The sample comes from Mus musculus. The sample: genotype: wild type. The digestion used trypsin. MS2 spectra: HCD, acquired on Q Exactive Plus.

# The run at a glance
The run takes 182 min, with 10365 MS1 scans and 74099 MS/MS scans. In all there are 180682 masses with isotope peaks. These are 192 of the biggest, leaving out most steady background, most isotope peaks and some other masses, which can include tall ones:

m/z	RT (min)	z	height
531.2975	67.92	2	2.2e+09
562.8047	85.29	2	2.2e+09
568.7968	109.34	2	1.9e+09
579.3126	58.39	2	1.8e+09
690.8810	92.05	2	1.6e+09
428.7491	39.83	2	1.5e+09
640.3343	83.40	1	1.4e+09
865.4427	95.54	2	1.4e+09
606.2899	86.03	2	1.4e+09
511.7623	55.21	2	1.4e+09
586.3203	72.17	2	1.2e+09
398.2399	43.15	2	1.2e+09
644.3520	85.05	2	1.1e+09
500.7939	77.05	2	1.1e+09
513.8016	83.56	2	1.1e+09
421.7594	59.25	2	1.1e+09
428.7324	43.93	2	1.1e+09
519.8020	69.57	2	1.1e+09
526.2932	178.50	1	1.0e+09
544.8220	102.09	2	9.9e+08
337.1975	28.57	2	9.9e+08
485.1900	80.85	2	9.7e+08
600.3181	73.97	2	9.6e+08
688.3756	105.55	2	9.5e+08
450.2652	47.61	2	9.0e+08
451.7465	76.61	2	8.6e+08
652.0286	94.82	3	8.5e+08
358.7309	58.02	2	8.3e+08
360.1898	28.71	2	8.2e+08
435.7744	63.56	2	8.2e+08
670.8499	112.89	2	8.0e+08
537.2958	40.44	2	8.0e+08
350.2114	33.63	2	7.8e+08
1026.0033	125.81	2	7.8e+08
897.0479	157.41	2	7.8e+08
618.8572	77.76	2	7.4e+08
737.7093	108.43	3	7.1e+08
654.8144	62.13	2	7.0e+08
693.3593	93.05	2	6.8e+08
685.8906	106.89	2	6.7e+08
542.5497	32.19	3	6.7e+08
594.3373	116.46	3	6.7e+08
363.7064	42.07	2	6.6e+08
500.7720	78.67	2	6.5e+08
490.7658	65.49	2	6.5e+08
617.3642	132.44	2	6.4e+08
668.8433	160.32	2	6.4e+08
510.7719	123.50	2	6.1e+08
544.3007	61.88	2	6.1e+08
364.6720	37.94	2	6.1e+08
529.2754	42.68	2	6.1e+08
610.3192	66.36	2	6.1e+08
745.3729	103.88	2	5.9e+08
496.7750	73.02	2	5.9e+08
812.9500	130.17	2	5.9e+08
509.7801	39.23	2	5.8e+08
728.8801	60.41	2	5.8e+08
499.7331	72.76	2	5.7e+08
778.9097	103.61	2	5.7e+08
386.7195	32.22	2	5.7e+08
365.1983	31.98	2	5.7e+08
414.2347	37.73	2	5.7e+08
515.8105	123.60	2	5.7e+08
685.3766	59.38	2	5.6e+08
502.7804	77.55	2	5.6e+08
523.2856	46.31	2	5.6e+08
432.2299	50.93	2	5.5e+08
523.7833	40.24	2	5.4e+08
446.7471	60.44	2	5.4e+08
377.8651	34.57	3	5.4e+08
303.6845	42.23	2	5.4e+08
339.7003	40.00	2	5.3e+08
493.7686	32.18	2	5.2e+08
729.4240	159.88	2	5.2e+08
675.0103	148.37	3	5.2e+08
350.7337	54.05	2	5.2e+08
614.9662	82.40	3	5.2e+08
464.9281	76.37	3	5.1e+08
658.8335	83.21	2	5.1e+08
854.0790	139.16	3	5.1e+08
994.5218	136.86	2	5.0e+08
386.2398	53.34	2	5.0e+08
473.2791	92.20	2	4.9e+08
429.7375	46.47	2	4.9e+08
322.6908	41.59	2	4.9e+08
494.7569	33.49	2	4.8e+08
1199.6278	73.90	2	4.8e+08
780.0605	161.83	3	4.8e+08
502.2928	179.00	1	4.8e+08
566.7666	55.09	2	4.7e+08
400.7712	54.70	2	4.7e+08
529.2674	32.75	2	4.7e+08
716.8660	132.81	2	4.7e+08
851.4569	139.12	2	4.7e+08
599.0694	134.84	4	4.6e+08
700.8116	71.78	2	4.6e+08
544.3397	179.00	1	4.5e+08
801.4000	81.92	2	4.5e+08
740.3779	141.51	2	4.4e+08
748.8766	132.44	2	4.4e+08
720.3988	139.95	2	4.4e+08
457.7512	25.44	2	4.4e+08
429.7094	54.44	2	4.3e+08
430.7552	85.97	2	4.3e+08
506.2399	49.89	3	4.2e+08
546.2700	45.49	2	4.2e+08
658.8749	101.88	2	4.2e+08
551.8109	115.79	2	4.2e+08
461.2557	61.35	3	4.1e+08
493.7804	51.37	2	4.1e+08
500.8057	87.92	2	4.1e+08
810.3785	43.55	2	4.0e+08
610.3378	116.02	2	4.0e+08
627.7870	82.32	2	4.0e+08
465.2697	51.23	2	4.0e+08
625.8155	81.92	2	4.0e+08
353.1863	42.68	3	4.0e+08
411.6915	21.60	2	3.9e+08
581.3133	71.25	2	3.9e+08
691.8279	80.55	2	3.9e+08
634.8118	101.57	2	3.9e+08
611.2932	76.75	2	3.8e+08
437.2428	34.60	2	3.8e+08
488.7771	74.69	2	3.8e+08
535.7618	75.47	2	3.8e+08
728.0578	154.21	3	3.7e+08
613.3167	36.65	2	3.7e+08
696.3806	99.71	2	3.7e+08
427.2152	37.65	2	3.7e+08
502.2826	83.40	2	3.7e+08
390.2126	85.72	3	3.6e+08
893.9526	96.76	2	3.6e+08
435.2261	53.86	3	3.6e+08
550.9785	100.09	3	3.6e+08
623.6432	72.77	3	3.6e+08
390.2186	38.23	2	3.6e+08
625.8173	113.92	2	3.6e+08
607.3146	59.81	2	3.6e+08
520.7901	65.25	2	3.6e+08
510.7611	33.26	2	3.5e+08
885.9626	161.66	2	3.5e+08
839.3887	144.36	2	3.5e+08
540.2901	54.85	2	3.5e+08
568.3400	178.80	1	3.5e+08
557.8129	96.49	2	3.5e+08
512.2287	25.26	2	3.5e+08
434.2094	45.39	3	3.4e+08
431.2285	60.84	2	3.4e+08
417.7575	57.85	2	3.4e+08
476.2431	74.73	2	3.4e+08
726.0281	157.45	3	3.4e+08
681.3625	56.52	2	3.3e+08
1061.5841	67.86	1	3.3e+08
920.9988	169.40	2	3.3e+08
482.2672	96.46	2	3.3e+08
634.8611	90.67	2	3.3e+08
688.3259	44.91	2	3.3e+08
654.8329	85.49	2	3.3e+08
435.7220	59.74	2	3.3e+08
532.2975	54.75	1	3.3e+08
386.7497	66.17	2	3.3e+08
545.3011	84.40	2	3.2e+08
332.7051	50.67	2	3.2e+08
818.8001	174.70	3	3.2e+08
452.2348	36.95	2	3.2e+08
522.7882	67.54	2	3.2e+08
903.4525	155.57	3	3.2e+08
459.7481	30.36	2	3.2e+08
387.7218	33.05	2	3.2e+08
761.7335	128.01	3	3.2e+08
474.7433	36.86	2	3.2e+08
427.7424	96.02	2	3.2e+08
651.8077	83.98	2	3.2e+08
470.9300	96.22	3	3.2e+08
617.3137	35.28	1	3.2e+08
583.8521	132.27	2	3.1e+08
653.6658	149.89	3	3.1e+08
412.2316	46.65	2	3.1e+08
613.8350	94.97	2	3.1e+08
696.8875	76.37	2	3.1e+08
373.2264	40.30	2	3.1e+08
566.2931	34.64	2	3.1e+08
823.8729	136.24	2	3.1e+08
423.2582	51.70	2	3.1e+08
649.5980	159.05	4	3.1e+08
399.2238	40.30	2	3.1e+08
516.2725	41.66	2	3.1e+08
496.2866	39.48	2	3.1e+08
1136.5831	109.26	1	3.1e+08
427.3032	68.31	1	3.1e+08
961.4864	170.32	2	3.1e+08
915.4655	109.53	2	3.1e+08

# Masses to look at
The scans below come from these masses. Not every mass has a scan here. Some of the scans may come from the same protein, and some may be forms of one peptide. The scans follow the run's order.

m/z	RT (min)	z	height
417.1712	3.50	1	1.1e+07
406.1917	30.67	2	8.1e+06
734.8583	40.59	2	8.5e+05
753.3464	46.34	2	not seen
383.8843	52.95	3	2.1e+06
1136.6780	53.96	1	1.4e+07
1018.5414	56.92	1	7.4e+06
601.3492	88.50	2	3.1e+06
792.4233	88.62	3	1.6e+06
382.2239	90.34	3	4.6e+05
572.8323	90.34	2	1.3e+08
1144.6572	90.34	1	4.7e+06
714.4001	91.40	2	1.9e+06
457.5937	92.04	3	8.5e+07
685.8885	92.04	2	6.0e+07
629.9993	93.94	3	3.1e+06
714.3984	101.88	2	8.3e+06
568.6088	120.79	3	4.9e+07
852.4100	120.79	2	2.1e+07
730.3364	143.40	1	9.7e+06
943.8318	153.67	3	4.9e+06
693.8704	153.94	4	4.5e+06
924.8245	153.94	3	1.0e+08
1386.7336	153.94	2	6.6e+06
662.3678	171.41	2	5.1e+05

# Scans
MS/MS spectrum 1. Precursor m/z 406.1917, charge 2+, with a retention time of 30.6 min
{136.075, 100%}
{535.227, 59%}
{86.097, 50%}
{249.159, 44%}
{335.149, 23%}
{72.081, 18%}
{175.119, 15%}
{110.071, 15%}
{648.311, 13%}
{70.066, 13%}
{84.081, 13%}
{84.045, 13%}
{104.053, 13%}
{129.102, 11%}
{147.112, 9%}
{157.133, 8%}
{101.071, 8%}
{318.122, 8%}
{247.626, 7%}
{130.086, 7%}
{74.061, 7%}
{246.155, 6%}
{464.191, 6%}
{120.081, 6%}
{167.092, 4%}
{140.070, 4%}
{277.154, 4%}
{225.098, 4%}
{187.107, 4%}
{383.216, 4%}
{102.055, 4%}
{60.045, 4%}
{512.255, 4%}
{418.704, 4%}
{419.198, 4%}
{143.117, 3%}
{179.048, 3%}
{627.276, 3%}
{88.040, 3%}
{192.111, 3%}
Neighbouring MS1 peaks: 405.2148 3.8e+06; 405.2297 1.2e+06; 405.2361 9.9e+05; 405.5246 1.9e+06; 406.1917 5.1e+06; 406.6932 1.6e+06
ID: SPDEHAR
Confidence: more likely than not, 75%
Alternative assignments: SFPSM[+15.9949]AR, less likely, 5%
Another sequence also explains some of the peaks.
Marked peaks for the leading candidate: 60.045 = a1, 70.066 = imm P, 84.045 = imm E-H2O, 88.040 = imm D, 102.055 = imm E, 110.071 = imm H, 175.119 = y1, 246.155 = y2, 247.626 = y4-H2O++, 383.216 = y3, 512.255 = y4, 627.276 = y5

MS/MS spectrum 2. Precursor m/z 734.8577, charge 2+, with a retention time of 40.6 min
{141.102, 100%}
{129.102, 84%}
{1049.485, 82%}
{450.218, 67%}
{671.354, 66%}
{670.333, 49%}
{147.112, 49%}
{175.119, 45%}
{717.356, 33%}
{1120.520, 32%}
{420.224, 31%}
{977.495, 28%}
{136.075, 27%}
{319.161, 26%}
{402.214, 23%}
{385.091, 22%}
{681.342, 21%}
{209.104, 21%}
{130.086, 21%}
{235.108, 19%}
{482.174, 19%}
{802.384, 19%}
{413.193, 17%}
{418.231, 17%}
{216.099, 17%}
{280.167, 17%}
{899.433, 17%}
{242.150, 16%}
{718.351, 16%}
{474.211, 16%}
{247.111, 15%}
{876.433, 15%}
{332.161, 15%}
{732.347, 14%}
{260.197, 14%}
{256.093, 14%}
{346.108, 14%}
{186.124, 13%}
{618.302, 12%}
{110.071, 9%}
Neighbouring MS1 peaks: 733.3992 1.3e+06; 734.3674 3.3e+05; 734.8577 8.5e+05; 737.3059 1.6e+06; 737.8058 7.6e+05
ID: K[+57.0215]YAPGYNAEVGDK
Confidence: about even, 50%
Alternative assignments: [+57.0215]-KYAPGYNAEVGDK, less likely, 35%
The peaks do not settle the modification site.
Marked peaks for the leading candidate: 129.102 = y1-H2O, 130.086 = y1-NH3, 136.075 = imm Y, 147.112 = y1, 319.161 = y3, 332.161 = b2-NH3, 402.214 = b3-H2O, 418.231 = y4, 420.224 = b3, 618.302 = y6, 732.347 = y7, 1049.485 = y10, 1120.520 = y11

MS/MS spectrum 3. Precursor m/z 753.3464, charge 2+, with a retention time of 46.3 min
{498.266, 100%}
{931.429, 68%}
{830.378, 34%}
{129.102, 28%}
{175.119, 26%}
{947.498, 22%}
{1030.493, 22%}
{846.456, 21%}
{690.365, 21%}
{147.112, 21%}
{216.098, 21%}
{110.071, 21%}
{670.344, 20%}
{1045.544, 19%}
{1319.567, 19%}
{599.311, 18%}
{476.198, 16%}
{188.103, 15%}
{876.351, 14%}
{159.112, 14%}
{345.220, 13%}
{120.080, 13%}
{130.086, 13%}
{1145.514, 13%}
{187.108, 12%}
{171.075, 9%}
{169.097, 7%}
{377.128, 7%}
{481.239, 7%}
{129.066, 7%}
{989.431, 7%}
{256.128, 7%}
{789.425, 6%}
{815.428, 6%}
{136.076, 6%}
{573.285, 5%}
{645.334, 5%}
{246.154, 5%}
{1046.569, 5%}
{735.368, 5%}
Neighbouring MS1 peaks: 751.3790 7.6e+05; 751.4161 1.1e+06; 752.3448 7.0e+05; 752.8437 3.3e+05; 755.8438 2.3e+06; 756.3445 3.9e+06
ID: VSSSDVTC[+57.0215]ATPPER
Confidence: almost certain, 99%
Marked peaks: 159.112 = a2, 169.097 = b2-H2O, 175.119 = y1, 187.108 = b2, 256.128 = b3-H2O, 377.128 = internal SSSD, 476.198 = b5, 481.239 = y4-NH3, 498.266 = y4, 599.311 = y5, 670.344 = y6, 830.378 = y7, 931.429 = y8, 1030.493 = y9, 1145.514 = y10, 1319.567 = y12

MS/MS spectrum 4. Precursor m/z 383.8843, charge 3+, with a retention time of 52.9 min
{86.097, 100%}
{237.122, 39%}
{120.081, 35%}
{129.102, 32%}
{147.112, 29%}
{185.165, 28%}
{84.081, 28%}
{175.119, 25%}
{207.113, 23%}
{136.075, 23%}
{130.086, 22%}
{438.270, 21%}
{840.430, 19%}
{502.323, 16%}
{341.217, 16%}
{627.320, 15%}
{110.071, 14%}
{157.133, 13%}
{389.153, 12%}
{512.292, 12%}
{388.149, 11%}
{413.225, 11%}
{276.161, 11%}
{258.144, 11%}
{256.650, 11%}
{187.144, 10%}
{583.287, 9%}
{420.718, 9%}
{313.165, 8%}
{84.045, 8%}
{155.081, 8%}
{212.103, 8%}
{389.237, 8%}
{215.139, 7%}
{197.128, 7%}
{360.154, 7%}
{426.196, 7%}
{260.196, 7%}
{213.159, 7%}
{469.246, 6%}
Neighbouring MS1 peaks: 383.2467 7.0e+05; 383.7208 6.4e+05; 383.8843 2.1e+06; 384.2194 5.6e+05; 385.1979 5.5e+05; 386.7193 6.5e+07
ID: VLPGGVDVHTR
Confidence: almost certain, 99%
Marked peaks: 86.097 = imm L/I, 110.071 = imm H, 155.081 = internal PG, 175.119 = y1, 185.165 = a2, 207.113 = y3++, 212.103 = internal PGG, 213.159 = b2, 256.650 = y4++, 313.165 = y9+++, 413.225 = y3, 420.718 = y8++, 426.196 = internal PGGVD, 469.246 = y9++, 512.292 = y4, 627.320 = y5, 840.430 = y8

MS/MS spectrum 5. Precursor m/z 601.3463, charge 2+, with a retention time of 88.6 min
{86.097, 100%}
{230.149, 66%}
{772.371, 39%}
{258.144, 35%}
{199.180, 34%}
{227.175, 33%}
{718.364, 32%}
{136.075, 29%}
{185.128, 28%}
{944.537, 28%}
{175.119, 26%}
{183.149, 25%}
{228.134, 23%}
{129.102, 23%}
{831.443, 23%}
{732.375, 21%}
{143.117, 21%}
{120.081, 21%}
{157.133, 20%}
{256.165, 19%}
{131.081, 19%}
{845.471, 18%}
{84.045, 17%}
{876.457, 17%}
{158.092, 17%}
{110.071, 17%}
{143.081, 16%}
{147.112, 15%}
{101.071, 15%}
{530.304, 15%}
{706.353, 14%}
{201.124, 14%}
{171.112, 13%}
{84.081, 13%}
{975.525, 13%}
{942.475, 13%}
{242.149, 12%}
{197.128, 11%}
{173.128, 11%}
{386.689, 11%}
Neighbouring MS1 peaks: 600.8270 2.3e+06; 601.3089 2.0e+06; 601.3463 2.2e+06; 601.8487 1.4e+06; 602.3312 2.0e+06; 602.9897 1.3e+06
ID: [+57.0215]-TVVTEAGNLLK
Confidence: less likely, 30%
Marked peaks: 84.045 = imm E-H2O, 84.081 = imm K-NH3, 86.097 = imm L/I, 129.102 = y1-H2O, 131.081 = a1, 147.112 = y1, 230.149 = a2, 258.144 = b2, 845.471 = y8, 944.537 = y9

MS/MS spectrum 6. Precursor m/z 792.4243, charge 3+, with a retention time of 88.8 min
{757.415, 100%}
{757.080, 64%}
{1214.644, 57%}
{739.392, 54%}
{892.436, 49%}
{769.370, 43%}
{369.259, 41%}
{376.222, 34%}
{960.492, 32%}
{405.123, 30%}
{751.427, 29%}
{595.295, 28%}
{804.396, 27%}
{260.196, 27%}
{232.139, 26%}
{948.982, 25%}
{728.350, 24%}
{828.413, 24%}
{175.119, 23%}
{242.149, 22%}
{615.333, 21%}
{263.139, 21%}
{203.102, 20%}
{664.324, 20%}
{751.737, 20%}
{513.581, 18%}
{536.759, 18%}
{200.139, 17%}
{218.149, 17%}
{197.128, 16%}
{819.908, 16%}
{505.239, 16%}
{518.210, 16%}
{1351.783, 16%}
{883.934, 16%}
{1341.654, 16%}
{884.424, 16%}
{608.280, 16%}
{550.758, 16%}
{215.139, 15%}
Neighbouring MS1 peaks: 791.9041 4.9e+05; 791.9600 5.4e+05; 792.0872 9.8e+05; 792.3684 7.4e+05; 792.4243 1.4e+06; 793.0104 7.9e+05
ID: IYSLSSQPIDHEGIKSKLSDR picked at isotope +2
Confidence: about even, 45%
Marked peaks: 175.119 = y1, 948.982 = y17++

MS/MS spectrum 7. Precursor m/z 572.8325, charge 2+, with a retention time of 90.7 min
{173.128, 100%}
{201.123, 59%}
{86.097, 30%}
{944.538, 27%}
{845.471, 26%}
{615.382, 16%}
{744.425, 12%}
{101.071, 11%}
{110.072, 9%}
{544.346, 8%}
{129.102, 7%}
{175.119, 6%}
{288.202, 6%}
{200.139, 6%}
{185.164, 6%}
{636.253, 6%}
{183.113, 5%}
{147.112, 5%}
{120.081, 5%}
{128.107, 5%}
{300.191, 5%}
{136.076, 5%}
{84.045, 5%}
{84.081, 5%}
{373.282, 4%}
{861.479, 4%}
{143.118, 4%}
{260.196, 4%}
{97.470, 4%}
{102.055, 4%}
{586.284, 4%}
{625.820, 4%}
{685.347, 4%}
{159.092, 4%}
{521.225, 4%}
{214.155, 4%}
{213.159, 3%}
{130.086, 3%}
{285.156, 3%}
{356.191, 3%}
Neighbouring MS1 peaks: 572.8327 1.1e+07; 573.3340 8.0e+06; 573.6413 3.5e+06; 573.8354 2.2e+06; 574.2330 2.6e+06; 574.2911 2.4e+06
ID: TVVTEAGNLLK
Confidence: almost certain, 99%
Marked peaks: 84.045 = imm E-H2O, 84.081 = imm K-NH3, 86.097 = imm L/I, 102.055 = imm E, 129.102 = y1-H2O, 130.086 = y1-NH3, 147.112 = y1, 173.128 = a2, 183.113 = b2-H2O, 201.123 = b2, 260.196 = y2, 285.156 = internal GNL, 300.191 = b3, 356.191 = internal AGNL, 373.282 = y3, 544.346 = y5, 615.382 = y6, 744.425 = y7, 845.471 = y8, 944.538 = y9

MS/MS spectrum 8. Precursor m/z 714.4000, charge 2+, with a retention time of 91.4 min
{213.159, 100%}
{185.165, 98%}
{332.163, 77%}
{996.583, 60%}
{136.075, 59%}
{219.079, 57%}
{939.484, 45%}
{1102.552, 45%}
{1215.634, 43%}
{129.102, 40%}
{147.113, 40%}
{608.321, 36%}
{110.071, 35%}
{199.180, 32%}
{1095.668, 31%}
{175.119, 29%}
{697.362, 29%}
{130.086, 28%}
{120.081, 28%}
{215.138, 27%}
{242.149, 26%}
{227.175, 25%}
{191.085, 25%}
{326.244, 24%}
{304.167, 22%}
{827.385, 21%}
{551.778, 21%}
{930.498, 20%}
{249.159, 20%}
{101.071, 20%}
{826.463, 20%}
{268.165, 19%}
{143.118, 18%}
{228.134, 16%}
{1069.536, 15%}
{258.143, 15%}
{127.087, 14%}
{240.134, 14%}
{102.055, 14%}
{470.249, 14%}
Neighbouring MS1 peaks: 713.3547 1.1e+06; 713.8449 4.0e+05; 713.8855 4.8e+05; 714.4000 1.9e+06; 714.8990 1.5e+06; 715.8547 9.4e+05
ID: LVLYLEH[+57.0215]NLEK
Confidence: more likely than not, 70%
Marked peaks: 102.055 = imm E, 110.071 = imm H, 129.102 = y1-H2O, 130.086 = y1-NH3, 136.075 = imm Y, 147.113 = y1, 185.165 = a2, 213.159 = b2, 228.134 = internal NL, 258.143 = y2-H2O, 326.244 = b3, 470.249 = y7++, 551.778 = y8++, 608.321 = y9++, 697.362 = y5, 939.484 = y7, 1102.552 = y8, 1215.634 = y9

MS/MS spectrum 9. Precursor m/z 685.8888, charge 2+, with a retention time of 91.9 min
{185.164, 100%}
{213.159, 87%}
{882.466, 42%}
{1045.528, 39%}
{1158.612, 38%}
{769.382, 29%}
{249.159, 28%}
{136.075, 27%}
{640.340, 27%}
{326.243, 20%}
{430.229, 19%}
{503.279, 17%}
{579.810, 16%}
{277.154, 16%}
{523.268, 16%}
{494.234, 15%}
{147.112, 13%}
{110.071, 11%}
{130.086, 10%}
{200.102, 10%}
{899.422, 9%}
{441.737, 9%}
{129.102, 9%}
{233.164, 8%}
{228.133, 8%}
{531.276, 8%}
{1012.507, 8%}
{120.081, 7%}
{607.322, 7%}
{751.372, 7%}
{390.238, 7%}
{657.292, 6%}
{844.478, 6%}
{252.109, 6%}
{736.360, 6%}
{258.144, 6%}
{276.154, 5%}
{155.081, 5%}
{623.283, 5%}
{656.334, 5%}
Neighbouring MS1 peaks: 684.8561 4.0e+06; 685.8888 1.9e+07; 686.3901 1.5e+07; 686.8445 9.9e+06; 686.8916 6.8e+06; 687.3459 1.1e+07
ID: LVLYLEHNLEK
Confidence: almost certain, 99%
Marked peaks: 110.071 = imm H, 129.102 = y1-H2O, 130.086 = y1-NH3, 136.075 = imm Y, 147.112 = y1, 185.164 = a2, 213.159 = b2, 228.133 = internal NL, 249.159 = internal LY-CO, 252.109 = internal HN, 258.144 = y2-H2O, 276.154 = y2, 277.154 = internal LY, 326.243 = b3, 390.238 = internal LYL, 441.737 = y7++, 494.234 = internal LEHN, 503.279 = y4, 523.268 = y8++, 579.810 = y9++, 640.340 = y5, 751.372 = y6-H2O, 769.382 = y6, 882.466 = y7, 1045.528 = y8, 1158.612 = y9

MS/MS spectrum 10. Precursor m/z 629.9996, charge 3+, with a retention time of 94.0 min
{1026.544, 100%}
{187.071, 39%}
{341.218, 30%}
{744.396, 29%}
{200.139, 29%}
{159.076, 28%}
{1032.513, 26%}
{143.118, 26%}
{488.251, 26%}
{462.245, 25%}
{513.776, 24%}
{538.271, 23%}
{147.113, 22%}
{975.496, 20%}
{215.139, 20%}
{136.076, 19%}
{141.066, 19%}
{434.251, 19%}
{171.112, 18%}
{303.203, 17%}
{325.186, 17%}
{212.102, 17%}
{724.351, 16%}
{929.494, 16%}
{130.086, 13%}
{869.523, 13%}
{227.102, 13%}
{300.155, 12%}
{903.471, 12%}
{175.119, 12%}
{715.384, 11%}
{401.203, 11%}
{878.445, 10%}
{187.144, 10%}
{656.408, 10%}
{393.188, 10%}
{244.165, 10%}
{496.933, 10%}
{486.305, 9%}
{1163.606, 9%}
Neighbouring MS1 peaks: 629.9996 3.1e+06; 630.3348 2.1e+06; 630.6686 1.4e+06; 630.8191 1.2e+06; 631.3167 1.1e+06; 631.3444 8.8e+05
ID: GELTPNLHPPETIADGVK
Confidence: highly likely, 90%
Marked peaks: 130.086 = y1-NH3, 147.113 = y1, 159.076 = a2, 187.071 = b2, 187.144 = internal LT-CO, 212.102 = internal PN, 215.139 = internal LT, 227.102 = internal PE, 300.155 = b3, 303.203 = y3, 325.186 = internal PNL, 401.203 = b4, 462.245 = internal PNLH, 513.776 = y10++, 744.396 = y14++, 929.494 = y9, 1026.544 = y10, 1163.606 = y11

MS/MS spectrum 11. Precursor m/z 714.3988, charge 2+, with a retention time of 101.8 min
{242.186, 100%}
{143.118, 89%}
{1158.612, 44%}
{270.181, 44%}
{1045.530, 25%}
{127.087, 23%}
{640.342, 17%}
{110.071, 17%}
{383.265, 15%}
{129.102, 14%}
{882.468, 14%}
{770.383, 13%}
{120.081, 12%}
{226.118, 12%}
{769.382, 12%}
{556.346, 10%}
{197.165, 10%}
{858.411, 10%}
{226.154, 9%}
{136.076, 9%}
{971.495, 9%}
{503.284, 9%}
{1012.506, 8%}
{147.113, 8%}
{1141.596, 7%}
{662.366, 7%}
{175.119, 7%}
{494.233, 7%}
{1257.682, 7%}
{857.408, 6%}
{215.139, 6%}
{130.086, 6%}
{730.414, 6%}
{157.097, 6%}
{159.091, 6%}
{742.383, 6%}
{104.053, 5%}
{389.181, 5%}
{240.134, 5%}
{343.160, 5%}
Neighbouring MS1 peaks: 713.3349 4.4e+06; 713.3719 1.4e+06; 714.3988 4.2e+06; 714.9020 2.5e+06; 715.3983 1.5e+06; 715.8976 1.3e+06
Relative to scan 9, this peptide measures about 57.02 Da heavier. The peaks in common include scan 9's y1, y4, y5, y6, y7, y8 and y9. Shifted by that mass: scan 9's b2 to 270.181, b3 to 383.265.
ID: [+57.0215]-LVLYLEHNLEK
Confidence: more likely than not, 75%
Marked peaks: 110.071 = imm H, 129.102 = y1-H2O, 130.086 = y1-NH3, 136.076 = imm Y, 143.118 = a1, 147.113 = y1, 242.186 = a2, 270.181 = b2, 383.265 = b3, 494.233 = internal LEHN, 503.284 = y4, 640.342 = y5, 769.382 = y6, 882.468 = y7, 1045.530 = y8, 1141.596 = y9-NH3, 1158.612 = y9, 1257.682 = y10

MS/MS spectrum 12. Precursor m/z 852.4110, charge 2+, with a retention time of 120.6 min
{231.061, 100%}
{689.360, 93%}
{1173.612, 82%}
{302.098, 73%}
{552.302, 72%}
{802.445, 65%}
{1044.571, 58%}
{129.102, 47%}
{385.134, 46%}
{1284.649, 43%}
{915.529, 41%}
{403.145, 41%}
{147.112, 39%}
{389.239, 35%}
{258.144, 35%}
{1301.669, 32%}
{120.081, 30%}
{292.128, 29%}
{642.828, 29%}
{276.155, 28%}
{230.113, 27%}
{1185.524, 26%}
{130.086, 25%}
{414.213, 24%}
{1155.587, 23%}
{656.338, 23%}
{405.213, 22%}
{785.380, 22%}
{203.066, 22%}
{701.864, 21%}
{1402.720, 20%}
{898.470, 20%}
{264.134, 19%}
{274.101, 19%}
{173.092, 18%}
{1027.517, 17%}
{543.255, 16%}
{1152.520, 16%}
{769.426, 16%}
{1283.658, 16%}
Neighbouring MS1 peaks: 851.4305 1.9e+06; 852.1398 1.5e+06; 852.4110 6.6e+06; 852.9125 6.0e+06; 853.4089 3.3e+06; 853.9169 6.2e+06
ID: DN[+0.9840]ATQEEILHYLEK
Confidence: highly likely, 95%
Marked peaks: 129.102 = y1-H2O, 130.086 = y1-NH3, 147.112 = y1, 173.092 = internal AT, 203.066 = a2, 230.113 = internal TQ, 231.061 = b2, 258.144 = y2-H2O, 274.101 = a3, 276.155 = y2, 302.098 = b3, 385.134 = b4-H2O, 389.239 = y3, 403.145 = b4, 414.213 = internal LHY, 543.255 = internal HYLE, 552.302 = y4, 642.828 = y10-NH3++, 689.360 = y5, 701.864 = y11++, 802.445 = y6, 915.529 = y7, 1044.571 = y8, 1152.520 = b10, 1173.612 = y9, 1283.658 = y10-H2O, 1284.649 = y10-NH3, 1301.669 = y10, 1402.720 = y11

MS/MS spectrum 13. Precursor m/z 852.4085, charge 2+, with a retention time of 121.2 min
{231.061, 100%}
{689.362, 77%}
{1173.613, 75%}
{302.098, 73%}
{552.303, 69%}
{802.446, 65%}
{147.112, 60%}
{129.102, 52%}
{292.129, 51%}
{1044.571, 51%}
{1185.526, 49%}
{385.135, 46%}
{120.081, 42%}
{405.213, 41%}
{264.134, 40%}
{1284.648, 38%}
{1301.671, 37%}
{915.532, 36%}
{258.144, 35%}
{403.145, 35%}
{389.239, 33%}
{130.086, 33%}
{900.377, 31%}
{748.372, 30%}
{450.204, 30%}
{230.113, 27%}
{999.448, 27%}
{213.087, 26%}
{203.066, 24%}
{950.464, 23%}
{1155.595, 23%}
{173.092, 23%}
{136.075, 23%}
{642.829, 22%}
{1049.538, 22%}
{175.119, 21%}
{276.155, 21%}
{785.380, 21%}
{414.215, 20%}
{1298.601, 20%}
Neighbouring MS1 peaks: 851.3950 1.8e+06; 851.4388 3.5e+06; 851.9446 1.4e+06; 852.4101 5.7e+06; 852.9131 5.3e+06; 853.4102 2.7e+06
Same precursor as scan 12. Recurring here: that scan's y3, y4, y5, y6, y7, y8, y9 and y10.
ID: DN[+0.9840]ATQEEILHYLEK
Confidence: almost certain, 98%
Marked peaks: 129.102 = y1-H2O, 130.086 = y1-NH3, 136.075 = imm Y, 147.112 = y1, 173.092 = internal AT, 203.066 = a2, 230.113 = internal TQ, 231.061 = b2, 258.144 = y2-H2O, 276.155 = y2, 302.098 = b3, 385.135 = b4-H2O, 389.239 = y3, 403.145 = b4, 414.215 = internal LHY, 552.303 = y4, 642.829 = y10-NH3++, 689.362 = y5, 802.446 = y6, 915.532 = y7, 1044.571 = y8, 1155.595 = y9-H2O, 1173.613 = y9, 1284.648 = y10-NH3, 1301.671 = y10

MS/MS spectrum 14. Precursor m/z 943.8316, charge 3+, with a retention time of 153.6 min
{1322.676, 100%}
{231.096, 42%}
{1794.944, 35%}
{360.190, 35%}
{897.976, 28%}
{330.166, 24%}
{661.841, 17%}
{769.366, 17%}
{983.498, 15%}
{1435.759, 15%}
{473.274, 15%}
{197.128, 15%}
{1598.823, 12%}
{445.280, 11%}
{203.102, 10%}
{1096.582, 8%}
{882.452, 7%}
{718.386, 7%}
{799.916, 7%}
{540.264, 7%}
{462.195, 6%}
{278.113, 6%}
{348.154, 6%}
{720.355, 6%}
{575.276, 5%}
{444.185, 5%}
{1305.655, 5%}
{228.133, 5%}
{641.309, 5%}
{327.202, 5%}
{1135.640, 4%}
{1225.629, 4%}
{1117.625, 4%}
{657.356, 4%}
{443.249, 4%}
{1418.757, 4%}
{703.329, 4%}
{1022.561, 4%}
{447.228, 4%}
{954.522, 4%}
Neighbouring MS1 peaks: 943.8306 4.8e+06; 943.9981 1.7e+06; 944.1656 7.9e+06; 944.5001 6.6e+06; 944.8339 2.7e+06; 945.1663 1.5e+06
ID: TEVLNYTTIPVYLPEITIGAH[+57.0215]QGSR
Confidence: highly likely, 90%
Marked peaks: 197.128 = internal PV, 203.102 = a2, 228.133 = internal LN, 231.096 = b2, 278.113 = internal NY, 327.202 = internal VLN, 330.166 = b3, 360.190 = internal PVY, 443.249 = b4, 447.228 = y4, 473.274 = internal IPVY, 540.264 = b5-NH3, 641.309 = y5, 661.841 = y12++, 703.329 = b6-NH3, 718.386 = y13++, 720.355 = b6, 769.366 = y7, 799.916 = y14++, 882.452 = y8, 897.976 = y16++, 954.522 = y17++, 983.498 = y9, 1096.582 = y10, 1225.629 = y11, 1305.655 = y12-NH3, 1322.676 = y12, 1435.759 = y13, 1598.823 = y14, 1794.944 = y16

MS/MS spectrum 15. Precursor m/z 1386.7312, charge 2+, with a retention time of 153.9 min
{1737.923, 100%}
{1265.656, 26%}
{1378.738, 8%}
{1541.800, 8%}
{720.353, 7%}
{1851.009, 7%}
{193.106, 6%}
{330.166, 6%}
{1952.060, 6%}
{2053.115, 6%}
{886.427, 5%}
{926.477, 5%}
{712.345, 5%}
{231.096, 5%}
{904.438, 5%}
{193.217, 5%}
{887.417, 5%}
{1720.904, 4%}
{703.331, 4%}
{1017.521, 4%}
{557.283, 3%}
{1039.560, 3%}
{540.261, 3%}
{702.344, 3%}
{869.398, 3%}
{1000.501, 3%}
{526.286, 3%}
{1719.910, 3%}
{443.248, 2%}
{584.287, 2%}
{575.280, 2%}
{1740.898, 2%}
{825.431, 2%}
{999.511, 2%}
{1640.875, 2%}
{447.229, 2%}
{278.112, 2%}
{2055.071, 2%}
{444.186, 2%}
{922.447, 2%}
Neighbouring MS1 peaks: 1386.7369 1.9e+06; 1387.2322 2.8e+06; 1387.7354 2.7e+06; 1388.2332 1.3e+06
Compared with scan 14, this peptide measures about 57.03 Da lighter. Recurring here: scan 14's b2, b3, b4, b6 and y4. Shifted by that mass: that scan's y5 to 584.287, y7 to 712.345, y8 to 825.431, y9 to 926.477, y10 to 1039.560.
ID: TEVLNYTTIPVYLPEITIGAHQGSR
Confidence: almost certain, 99%
Marked peaks: 231.096 = b2, 278.112 = internal NY, 330.166 = b3, 443.248 = b4, 447.229 = y4, 540.261 = b5-NH3, 584.287 = y5, 702.344 = b6-H2O, 703.331 = b6-NH3, 712.345 = y7, 720.353 = b6, 825.431 = y8, 904.438 = b8-H2O, 922.447 = b8, 926.477 = y9, 1017.521 = b9-H2O, 1039.560 = y10, 1265.656 = y12, 1378.738 = y13, 1541.800 = y14, 1640.875 = y15, 1719.910 = y16-H2O, 1720.904 = y16-NH3, 1737.923 = y16, 1851.009 = y17, 1952.060 = y18, 2053.115 = y19

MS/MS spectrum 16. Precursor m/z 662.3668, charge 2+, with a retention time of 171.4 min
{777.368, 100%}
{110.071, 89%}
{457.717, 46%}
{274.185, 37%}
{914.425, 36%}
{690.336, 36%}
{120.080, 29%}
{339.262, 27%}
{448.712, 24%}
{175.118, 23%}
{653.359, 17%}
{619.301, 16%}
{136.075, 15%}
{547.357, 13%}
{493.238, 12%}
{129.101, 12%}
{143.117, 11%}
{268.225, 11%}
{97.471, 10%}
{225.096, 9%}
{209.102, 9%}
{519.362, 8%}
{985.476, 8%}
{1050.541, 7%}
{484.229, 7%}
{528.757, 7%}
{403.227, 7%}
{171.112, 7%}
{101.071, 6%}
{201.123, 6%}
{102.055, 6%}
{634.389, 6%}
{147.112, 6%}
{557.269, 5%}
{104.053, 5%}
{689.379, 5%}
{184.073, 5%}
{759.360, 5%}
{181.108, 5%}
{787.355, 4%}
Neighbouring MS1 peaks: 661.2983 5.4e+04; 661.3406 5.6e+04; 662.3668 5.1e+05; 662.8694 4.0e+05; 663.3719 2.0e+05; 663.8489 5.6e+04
ID: [+210.1984]-GAAHSASEEVR
Confidence: highly likely, 90%
Marked peaks: 102.055 = imm E, 110.071 = imm H, 175.118 = y1, 181.108 = internal AH-CO, 209.102 = internal AH, 225.096 = internal HS, 268.225 = b1, 274.185 = y2, 339.262 = b2, 403.227 = y3, 448.712 = y8-H2O++, 457.717 = y8++, 484.229 = y9-H2O++, 493.238 = y9++, 519.362 = a4, 528.757 = y10++, 547.357 = b4, 619.301 = y5, 634.389 = b5, 653.359 = p-H2O++, 690.336 = y6, 759.360 = y7-H2O, 777.368 = y7, 914.425 = y8, 1050.541 = b9

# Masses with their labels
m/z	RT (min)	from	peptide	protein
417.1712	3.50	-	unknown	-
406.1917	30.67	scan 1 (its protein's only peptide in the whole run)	SPDEHAR (uncertain)	Asb18, if the peptide is right (rests on one peptide)
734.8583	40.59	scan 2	K[+57.0215]YAPGYNAEVGDK (site uncertain)	Ndufa10
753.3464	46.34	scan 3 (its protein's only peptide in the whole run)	VSSSDVTC[+57.0215]ATPPER	Rtn4rl2 (rests on one peptide)
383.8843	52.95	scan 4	VLPGGVDVHTR	Dpysl4
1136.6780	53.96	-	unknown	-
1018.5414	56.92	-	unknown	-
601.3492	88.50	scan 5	[+57.0215]-TVVTEAGNLLK (only a guess)	Psap, if the peptide is right
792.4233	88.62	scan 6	IYSLSSQPIDHEGIKSKLSDR picked at isotope +2 (only a guess)	Pacs1, if the peptide is right
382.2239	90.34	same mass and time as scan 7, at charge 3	TVVTEAGNLLK	Psap
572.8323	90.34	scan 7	TVVTEAGNLLK	Psap
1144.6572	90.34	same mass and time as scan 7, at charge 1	TVVTEAGNLLK	Psap
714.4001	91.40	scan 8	LVLYLEH[+57.0215]NLEK (uncertain)	Psap, if the peptide is right
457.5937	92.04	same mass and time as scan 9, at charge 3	LVLYLEHNLEK	Psap
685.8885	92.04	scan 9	LVLYLEHNLEK	Psap
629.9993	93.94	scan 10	GELTPNLHPPETIADGVK	Srr
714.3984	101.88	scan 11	[+57.0215]-LVLYLEHNLEK (uncertain)	Psap, if the peptide is right
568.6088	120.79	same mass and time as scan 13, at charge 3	DN[+0.9840]ATQEEILHYLEK	Psap
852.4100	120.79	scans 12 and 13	DN[+0.9840]ATQEEILHYLEK	Psap
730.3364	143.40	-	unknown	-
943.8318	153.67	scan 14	TEVLNYTTIPVYLPEITIGAH[+57.0215]QGSR	Ndufa10
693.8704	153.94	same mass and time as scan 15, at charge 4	TEVLNYTTIPVYLPEITIGAHQGSR	Ndufa10
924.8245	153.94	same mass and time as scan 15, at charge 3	TEVLNYTTIPVYLPEITIGAHQGSR	Ndufa10
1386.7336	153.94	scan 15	TEVLNYTTIPVYLPEITIGAHQGSR	Ndufa10
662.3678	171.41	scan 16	[+210.1984]-GAAHSASEEVR	Tesc

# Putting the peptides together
- Scans 2, 14 and 15: 2 peptides of NADH dehydrogenase [ubiquinone] 1 alpha subcomplex subunit 10, mitochondrial (Ndufa10, Q99LC3). These scans cover residues 302-326 and 338-350 of its 355 residues.
- Scans 7, 9, 12 and 13: 3 peptides of Prosaposin (Psap, Q61207). These scans cover residues 68-92 and 448-458 of its 557 residues. Scans 5, 8 and 11 may belong here too.